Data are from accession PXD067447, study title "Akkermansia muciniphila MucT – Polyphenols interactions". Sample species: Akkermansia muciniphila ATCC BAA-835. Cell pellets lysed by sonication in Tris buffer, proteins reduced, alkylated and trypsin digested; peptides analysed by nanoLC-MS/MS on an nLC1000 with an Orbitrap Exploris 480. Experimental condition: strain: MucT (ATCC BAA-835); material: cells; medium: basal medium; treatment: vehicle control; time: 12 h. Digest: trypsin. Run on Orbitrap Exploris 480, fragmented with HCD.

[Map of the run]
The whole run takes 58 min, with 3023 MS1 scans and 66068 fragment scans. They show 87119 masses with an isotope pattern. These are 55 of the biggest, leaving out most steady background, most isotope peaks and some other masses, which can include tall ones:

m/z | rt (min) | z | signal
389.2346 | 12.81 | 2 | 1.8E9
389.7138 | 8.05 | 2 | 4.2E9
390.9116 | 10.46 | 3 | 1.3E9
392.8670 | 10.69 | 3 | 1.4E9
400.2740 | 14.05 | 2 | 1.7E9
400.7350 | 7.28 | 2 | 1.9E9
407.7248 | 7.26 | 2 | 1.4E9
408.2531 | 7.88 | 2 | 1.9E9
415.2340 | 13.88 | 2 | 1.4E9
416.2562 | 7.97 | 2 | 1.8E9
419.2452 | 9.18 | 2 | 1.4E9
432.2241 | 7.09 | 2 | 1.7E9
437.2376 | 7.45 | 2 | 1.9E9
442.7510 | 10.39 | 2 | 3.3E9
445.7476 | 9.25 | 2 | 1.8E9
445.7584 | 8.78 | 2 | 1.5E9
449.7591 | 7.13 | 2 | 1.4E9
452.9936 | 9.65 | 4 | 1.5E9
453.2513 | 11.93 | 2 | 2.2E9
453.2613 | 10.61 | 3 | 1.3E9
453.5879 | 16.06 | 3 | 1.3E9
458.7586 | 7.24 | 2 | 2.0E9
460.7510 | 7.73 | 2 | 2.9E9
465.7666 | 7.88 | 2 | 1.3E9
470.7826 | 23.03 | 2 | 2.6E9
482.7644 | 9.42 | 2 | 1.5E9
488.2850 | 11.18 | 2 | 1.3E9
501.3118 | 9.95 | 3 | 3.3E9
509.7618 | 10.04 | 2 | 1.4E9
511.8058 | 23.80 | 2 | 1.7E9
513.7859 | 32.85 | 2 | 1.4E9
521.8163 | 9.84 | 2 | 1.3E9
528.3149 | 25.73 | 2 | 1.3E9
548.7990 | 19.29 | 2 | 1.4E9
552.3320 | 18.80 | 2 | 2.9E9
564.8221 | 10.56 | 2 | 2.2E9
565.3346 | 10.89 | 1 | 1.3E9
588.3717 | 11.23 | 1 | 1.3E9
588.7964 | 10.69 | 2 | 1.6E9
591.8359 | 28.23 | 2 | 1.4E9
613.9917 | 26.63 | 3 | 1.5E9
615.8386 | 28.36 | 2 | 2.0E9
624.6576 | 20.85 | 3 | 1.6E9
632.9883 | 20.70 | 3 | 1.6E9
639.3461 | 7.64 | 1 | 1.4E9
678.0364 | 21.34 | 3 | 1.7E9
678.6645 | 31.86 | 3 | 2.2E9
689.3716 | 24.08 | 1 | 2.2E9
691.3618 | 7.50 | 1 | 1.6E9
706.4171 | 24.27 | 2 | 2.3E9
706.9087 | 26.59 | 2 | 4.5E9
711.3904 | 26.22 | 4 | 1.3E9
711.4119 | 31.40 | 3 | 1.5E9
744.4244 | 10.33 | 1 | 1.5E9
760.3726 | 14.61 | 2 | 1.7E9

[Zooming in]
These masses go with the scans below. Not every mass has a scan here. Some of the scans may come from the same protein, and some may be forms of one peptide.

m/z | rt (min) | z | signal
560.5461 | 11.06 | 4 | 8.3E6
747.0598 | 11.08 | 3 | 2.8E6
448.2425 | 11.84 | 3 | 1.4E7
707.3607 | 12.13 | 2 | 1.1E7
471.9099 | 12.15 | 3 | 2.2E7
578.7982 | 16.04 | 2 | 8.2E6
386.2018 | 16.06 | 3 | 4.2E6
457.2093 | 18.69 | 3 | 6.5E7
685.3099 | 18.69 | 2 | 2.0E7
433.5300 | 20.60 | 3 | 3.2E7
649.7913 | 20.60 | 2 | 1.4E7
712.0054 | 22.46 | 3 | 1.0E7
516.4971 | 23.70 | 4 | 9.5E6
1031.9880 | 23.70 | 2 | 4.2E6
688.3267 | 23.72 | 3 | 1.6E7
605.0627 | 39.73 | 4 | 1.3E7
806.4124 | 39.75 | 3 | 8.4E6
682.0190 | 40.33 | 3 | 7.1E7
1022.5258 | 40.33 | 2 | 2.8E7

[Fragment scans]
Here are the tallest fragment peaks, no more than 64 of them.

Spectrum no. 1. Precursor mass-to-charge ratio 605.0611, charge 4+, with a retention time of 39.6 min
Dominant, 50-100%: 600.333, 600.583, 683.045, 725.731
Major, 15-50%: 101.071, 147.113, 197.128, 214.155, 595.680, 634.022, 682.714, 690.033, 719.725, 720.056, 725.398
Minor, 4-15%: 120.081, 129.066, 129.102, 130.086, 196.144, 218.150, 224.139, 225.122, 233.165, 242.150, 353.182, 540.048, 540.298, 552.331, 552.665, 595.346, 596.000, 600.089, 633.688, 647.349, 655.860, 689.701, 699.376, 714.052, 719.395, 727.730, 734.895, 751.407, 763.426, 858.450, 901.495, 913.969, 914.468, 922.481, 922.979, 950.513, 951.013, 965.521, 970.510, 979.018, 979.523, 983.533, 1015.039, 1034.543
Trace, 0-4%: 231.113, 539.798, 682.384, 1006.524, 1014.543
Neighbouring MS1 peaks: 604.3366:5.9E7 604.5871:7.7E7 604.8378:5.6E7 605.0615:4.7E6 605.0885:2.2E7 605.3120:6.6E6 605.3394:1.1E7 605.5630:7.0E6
Best match: IFNPTDFNASDIVSTFKKGGMK
P(correct): 0.90
Runners-up: none
Interpreted peaks:
  120.081 immonium F
  129.102 y1-H2O
  130.086 y1-NH3
  147.113 y1
  233.165 a2
  647.349 y12-NH3++
  655.860 y12++
  699.376 y13++
  734.895 y14++
  965.521 y9-H2O
  983.533 y9

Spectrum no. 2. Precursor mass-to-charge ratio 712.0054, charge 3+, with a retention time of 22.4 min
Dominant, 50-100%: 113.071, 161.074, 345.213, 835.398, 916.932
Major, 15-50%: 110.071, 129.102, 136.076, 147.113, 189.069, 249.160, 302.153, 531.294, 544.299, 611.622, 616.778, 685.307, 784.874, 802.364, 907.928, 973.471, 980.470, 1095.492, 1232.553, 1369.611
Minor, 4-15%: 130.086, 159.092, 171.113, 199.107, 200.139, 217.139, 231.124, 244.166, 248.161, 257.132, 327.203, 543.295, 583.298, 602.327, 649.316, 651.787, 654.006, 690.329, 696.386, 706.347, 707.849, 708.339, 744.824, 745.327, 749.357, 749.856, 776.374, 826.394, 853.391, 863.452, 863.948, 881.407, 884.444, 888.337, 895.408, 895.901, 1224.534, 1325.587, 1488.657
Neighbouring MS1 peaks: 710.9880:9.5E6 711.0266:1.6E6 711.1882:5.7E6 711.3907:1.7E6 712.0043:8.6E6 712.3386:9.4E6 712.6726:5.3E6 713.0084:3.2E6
Best match: GMIYTAKHHDGFC[+71.0371]AWPTK
P(correct): 0.75
Runners-up: none
Interpreted peaks:
  110.071 immonium H
  129.102 y1-H2O
  130.086 y1-NH3
  136.076 immonium Y
  147.113 y1
  159.092 immonium W
  161.074 a2
  171.113 PT-CO internal
  189.069 b2
  199.107 PT internal
  200.139 AK internal
  248.161 y2
  302.153 b3
  327.203 y3-H2O
  345.213 y3
  531.294 y4
  602.327 y5
  611.622 y15+++
  616.778 y10++
  649.316 y16+++
  685.307 y11++
  749.357 y12++
  749.856 y12++ 13C
  776.374 y6
  784.874 y13++
  802.364 b14++
  826.394 y14-H2O++
  835.398 y14++
  884.444 b8-H2O
  895.408 b15++
  907.928 y15-H2O++
  916.932 y15++
  973.471 y16++
  980.470 y8
  1095.492 y9
  1232.553 y10
  1369.611 y11

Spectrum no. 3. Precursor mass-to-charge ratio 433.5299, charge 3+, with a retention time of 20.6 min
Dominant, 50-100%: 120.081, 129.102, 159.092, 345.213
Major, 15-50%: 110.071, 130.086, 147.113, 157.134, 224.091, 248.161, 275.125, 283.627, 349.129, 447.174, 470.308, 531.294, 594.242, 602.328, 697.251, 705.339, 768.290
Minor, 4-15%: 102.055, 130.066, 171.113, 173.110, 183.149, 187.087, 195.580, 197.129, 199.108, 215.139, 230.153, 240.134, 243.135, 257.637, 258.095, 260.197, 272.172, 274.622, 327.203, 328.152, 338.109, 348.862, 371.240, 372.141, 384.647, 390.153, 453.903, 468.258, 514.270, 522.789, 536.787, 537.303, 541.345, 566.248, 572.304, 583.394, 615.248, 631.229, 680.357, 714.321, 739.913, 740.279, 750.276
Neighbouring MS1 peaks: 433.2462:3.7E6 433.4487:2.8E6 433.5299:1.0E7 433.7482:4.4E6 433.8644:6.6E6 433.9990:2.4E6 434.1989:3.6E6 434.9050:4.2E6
Best match: HHDGFCAWPTK
P(correct): 0.99
Runners-up: none
Interpreted peaks:
  110.071 immonium H
  120.081 immonium F
  129.102 y1-H2O
  130.086 y1-NH3
  147.113 y1
  159.092 immonium W
  171.113 PT-CO internal
  173.110 y3++
  195.580 b3++
  199.108 PT internal
  224.091 b4++
  230.153 y2-H2O
  248.161 y2
  257.637 y4-NH3++
  275.125 b2
  327.203 y3-H2O
  345.213 y3
  349.129 b6++
  372.141 b3-H2O
  384.647 b7++
  390.153 b3
  447.174 b4
  514.270 y4-NH3
  531.294 y4
  566.248 a5
  594.242 b5
  602.328 y5
  697.251 b6
  705.339 y6
  750.276 b7-H2O
  768.290 b7

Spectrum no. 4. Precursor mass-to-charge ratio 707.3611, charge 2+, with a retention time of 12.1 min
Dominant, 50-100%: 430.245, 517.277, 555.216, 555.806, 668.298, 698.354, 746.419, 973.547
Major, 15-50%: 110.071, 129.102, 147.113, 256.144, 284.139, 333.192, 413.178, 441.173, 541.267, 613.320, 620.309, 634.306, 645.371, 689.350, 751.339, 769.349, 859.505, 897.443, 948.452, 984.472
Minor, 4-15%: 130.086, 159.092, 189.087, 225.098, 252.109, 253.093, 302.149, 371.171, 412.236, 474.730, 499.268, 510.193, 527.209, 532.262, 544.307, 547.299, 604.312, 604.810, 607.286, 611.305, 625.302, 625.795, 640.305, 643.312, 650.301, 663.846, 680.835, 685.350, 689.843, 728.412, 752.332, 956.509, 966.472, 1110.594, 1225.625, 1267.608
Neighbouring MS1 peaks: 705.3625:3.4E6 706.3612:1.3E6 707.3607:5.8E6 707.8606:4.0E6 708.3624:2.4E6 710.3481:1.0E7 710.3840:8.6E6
Best match: STDHNITKSPWK
P(correct): 0.99
Runners-up: none
Interpreted peaks:
  110.071 immonium H
  129.102 y1-H2O
  130.086 y1-NH3
  147.113 y1
  159.092 immonium W
  189.087 b2
  225.098 DH-CO internal
  252.109 HN internal
  253.093 DH internal
  256.144 PW-CO internal
  284.139 PW internal
  333.192 y2
  371.171 SPW internal
  412.236 y3-H2O
  413.178 a4
  430.245 y3
  441.173 b4
  499.268 y4-H2O
  517.277 y4
  532.262 b10-H2O++
  541.267 b10++
  555.216 b5
  555.806 y9++
  604.312 y10-H2O++
  604.810 y10-NH3++
  613.320 y10++
  625.302 b11-H2O++
  625.795 b11-NH3++
  634.306 b11++
  640.305 a6
  645.371 y5
  663.846 y11++
  668.298 b6
  698.354 p-H2O++
  728.412 y6-H2O
  746.419 y6
  751.339 b7-H2O
  769.349 b7
  859.505 y7
  897.443 b8
  966.472 b9-H2O
  973.547 y8
  984.472 b9
  1225.625 y10
  1267.608 b11

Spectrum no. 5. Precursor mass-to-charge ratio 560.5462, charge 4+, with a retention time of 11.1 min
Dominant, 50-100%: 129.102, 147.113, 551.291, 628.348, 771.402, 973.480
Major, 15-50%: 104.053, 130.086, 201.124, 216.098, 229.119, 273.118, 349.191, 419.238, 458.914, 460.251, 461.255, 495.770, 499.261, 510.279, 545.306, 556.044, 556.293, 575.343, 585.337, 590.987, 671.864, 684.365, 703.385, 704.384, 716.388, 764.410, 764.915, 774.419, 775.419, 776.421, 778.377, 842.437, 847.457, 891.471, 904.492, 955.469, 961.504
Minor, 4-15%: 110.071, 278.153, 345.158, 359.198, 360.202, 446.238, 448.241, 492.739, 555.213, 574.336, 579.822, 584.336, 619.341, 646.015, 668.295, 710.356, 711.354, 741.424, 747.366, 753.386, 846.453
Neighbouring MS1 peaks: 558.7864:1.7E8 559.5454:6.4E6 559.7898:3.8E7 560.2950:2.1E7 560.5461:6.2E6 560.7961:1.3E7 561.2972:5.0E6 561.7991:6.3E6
Best match: STDHNITKSPWKNGKGDVVR
P(correct): 0.90
Runners-up: none
Interpreted peaks:
  110.071 immonium H
  419.238 y11+++
  448.241 y12+++
  492.739 b9++
  545.306 y5
  555.213 b5
  556.044 p-H2O++++
  556.293 p-NH3++++
  579.822 y10++
  619.341 y11-H2O++
  628.348 y11++
  646.015 y17+++
  668.295 b6
  671.864 y12++
  684.365 y18+++
  891.471 y16-NH3++

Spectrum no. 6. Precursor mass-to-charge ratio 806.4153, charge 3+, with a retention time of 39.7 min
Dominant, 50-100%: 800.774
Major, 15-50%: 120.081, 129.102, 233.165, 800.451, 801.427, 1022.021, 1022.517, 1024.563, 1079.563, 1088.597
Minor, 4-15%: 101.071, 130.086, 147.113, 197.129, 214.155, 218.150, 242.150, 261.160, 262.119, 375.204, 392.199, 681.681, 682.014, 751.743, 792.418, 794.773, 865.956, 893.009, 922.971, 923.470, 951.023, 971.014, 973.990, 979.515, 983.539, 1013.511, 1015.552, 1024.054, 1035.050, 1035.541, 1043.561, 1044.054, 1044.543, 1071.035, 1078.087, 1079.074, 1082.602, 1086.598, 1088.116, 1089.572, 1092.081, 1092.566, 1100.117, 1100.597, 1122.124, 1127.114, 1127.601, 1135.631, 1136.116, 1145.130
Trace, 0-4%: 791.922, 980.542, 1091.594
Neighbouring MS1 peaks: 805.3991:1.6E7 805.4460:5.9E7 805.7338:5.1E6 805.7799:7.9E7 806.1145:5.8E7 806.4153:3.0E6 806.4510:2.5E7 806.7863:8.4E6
Best match: IFNPTDFNASDIVSTFKKGGMK
P(correct): 0.90
Runners-up: none
Interpreted peaks:
  120.081 immonium F
  129.102 y1-H2O
  130.086 y1-NH3
  147.113 y1
  233.165 a2
  261.160 b2
  375.204 b3
  392.199 y4
  681.681 y19+++
  791.922 y15++
  792.418 y15++ 13C
  922.971 y17++
  923.470 y17++ 13C
  983.539 y9
  1013.511 b18++
  1022.021 y19++
  1022.517 y19++ 13C
  1082.602 y10

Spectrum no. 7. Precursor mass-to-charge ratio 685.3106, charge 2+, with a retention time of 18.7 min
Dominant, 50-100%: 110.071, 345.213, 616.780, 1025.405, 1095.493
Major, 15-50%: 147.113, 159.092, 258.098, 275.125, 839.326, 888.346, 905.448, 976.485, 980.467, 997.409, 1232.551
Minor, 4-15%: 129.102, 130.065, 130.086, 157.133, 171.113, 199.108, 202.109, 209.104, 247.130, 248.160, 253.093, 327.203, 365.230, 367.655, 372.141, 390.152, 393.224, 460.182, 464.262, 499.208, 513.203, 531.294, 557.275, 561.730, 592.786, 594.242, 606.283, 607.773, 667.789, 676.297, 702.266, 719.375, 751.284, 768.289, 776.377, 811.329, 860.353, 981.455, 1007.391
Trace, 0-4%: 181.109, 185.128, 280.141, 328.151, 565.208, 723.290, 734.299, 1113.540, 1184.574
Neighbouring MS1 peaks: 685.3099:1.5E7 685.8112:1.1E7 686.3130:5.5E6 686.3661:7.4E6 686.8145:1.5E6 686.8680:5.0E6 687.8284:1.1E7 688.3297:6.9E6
Against scan 3, the neutral mass is about 71.04 Da heavier. The peaks in common include that scan's b2, b3, b5, y1, y2, y3 and y4. Moved by the same mass: that scan's b6 to 768.289, b7 to 839.326, y6 to 776.377.
Best match: HHDGFC[+71.0371]AWPTK
P(correct): 0.90
Runners-up: none
Interpreted peaks:
  110.071 immonium H
  129.102 y1-H2O
  130.086 y1-NH3
  147.113 y1
  159.092 immonium W
  171.113 PT-CO internal
  199.108 PT internal
  247.130 a2
  248.160 y2
  253.093 HD internal
  275.125 b2
  327.203 y3-H2O
  345.213 y3
  372.141 b3-H2O
  390.152 b3
  513.203 b8++
  531.294 y4
  561.730 b9++
  594.242 b5
  607.773 y10-H2O++
  616.780 y10++
  676.297 p-H2O++
  768.289 b6
  776.377 y6
  811.329 a7
  839.326 b7
  980.467 y8
  997.409 a8
  1007.391 b8-H2O
  1025.405 b8
  1095.493 y9
  1232.551 y10

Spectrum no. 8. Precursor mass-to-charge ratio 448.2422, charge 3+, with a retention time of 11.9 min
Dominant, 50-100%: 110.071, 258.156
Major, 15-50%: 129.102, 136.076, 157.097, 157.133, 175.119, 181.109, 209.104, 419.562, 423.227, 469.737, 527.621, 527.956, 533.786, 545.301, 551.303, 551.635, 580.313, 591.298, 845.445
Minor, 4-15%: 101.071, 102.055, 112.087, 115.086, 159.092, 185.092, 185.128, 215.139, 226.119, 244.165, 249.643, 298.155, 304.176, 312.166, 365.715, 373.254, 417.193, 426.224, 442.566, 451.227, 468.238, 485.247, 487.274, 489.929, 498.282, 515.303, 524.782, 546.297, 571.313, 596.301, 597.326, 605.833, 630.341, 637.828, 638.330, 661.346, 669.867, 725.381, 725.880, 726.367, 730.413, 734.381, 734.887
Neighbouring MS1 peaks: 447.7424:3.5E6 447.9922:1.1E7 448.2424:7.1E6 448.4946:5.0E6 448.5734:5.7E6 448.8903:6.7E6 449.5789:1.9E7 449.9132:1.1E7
Best match: SPWKNGKGDVVR
P(correct): 0.85
Runners-up: none
Interpreted peaks:
  112.087 immonium R-NH3
  157.097 a2
  159.092 immonium W
  175.119 y1
  185.092 b2
  298.155 b5-H2O++
  365.715 y7++
  373.254 y3
  442.566 p-NH3+++
  545.301 y5
  571.313 y10-NH3++
  730.413 y7

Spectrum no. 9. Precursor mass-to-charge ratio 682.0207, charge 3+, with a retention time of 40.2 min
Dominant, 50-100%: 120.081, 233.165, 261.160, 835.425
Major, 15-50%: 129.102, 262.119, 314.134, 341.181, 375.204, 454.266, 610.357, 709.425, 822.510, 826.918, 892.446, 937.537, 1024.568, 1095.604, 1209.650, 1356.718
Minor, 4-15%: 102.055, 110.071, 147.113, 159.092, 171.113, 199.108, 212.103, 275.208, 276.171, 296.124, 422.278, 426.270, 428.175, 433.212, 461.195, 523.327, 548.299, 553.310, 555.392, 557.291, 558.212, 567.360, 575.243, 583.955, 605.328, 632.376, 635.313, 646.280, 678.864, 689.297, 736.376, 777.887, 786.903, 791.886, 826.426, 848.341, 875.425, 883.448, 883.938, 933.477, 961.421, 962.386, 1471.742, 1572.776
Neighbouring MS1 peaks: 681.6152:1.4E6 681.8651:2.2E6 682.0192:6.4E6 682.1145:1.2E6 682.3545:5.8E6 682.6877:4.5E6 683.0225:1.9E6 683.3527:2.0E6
Against scan 6, the neutral mass is about 373.18 Da lighter. Shared peaks include that scan's b2, b3 and y1. Moved by the same mass, divided by the ion's charge: scan 6's y9 to 610.357 (y5 here), y10 to 709.425 (y6 here), y15++ to 605.328 (y11++ here), y17++ to 736.376 (y13++ here), y19++ to 835.425 (y15++ here).
Best match: IFNPTDFNASDIVSTFKK
P(correct): 0.99
Runners-up: none
Interpreted peaks:
  120.081 immonium F
  129.102 y1-H2O
  147.113 y1
  171.113 PT-CO internal
  199.108 PT internal
  212.103 NP internal
  233.165 a2
  261.160 b2
  262.119 FN internal
  275.208 y2
  276.171 FK internal
  296.124 PTD-H2O internal
  314.134 PTD internal
  375.204 b3
  422.278 y3
  428.175 NPTD internal
  523.327 y4
  557.291 y15+++
  575.243 PTDFN internal
  605.328 y11++
  610.357 y5
  646.280 PTDFNA internal
  678.864 y12++
  709.425 y6
  736.376 y13++
  777.887 y14-H2O++
  786.903 y14++
  822.510 y7
  826.426 y15-H2O++
  826.918 y15-NH3++
  835.425 y15++
  883.448 y16-H2O++
  883.938 y16-NH3++
  892.446 y16++
  937.537 y8
  1024.568 y9
  1095.604 y10
  1209.650 y11
  1356.718 y12
  1471.742 y13

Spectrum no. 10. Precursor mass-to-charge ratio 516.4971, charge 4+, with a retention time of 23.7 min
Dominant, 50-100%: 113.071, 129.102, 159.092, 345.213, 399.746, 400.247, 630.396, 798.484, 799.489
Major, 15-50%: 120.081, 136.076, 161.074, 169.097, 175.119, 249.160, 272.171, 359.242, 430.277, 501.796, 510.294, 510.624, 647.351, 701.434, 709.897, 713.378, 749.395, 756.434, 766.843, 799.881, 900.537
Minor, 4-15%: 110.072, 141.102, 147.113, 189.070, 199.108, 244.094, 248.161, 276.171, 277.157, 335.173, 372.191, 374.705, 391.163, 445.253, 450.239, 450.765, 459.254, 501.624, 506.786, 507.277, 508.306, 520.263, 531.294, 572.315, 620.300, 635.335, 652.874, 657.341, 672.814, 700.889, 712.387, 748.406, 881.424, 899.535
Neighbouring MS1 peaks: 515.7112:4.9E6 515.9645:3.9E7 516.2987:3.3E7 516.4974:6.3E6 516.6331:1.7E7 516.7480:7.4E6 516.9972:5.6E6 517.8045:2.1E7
Against scan 3, this peptide measures about 764.39 Da heavier. The peaks in common include that scan's y1, y2, y3 and y4. Shifted by that mass, divided by the ion's charge: that scan's b7++ to 766.843 (b14++ here).
Best match: GMIYTAKHHDGFCAWPTK
P(correct): 0.90
Runners-up: none
Interpreted peaks:
  110.072 immonium H
  120.081 immonium F
  129.102 y1-H2O
  136.076 immonium Y
  147.113 y1
  159.092 immonium W
  161.074 a2
  189.070 b2
  248.161 y2
  345.213 y3
  520.263 b9++
  531.294 y4
  766.843 b14++
  799.881 y14++
Probable second peptide in the scan: KNEFKTPALSALAR/3 at m/z 515.96, with y1 175.119, y3 359.242, b3 372.191, y4 430.277, y6 630.396, b5 647.351, y7 701.434, y8 798.484, y9 899.535

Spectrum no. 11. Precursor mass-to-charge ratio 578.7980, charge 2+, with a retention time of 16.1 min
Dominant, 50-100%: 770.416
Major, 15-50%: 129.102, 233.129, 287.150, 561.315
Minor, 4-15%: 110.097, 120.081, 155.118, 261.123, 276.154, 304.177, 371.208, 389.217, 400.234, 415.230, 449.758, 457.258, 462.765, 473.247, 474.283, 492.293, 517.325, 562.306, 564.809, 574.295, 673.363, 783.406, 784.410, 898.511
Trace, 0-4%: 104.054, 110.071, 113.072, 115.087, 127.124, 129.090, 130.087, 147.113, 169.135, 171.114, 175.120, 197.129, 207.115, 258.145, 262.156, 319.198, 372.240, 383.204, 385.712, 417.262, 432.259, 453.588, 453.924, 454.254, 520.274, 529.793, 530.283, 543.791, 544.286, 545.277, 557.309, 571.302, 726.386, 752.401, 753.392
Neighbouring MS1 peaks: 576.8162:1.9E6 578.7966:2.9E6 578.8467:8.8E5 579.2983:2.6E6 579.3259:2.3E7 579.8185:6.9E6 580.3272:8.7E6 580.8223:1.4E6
Best match: GGMKGMIYTAK
P(correct): 0.90
Runners-up: none
Interpreted peaks:
  104.054 immonium M
  129.102 y1-H2O
  130.087 y1-NH3
  147.113 y1
  319.198 y3
  383.204 y7-H2O++
  726.386 y6
  783.406 y7

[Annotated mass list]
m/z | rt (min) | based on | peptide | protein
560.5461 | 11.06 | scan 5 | STDHNITKSPWKNGKGDVVR | alpha-L-fucosidase (B2UNB9)
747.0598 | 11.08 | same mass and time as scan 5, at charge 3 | STDHNITKSPWKNGKGDVVR | alpha-L-fucosidase (B2UNB9)
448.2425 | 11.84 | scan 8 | SPWKNGKGDVVR | alpha-L-fucosidase (B2UNB9)
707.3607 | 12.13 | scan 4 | STDHNITKSPWK | alpha-L-fucosidase (B2UNB9)
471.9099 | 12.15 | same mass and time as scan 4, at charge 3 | STDHNITKSPWK | alpha-L-fucosidase (B2UNB9)
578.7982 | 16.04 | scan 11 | GGMKGMIYTAK | alpha-L-fucosidase (B2UNB9)
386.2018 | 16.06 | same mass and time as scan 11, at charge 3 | GGMKGMIYTAK | alpha-L-fucosidase (B2UNB9)
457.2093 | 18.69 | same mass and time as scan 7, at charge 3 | HHDGFC[+71.0371]AWPTK | alpha-L-fucosidase (B2UNB9)
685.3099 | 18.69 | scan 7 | HHDGFC[+71.0371]AWPTK | alpha-L-fucosidase (B2UNB9)
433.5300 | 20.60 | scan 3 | HHDGFCAWPTK | alpha-L-fucosidase (B2UNB9)
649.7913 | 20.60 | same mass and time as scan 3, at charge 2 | HHDGFCAWPTK | alpha-L-fucosidase (B2UNB9)
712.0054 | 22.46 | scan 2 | GMIYTAKHHDGFC[+71.0371]AWPTK (uncertain) | alpha-L-fucosidase (B2UNB9), if the peptide is right
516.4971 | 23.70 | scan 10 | GMIYTAKHHDGFCAWPTK | alpha-L-fucosidase (B2UNB9)
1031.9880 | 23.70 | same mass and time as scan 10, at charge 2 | GMIYTAKHHDGFCAWPTK | alpha-L-fucosidase (B2UNB9)
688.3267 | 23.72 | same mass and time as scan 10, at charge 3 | GMIYTAKHHDGFCAWPTK | alpha-L-fucosidase (B2UNB9)
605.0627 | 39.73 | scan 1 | IFNPTDFNASDIVSTFKKGGMK | alpha-L-fucosidase (B2UNB9)
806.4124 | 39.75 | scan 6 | IFNPTDFNASDIVSTFKKGGMK | alpha-L-fucosidase (B2UNB9)
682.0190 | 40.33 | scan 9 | IFNPTDFNASDIVSTFKK | alpha-L-fucosidase (B2UNB9)
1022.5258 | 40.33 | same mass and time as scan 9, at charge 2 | IFNPTDFNASDIVSTFKK | alpha-L-fucosidase (B2UNB9)

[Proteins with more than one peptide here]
- Scans 1, 3, 4, 5, 6, 7, 8, 9, 10 and 11: 8 peptides of alpha-L-fucosidase (Amuc_0392, B2UNB9). These scans cover residues 87-146 of its 709 residues. Scan 2 may belong here too.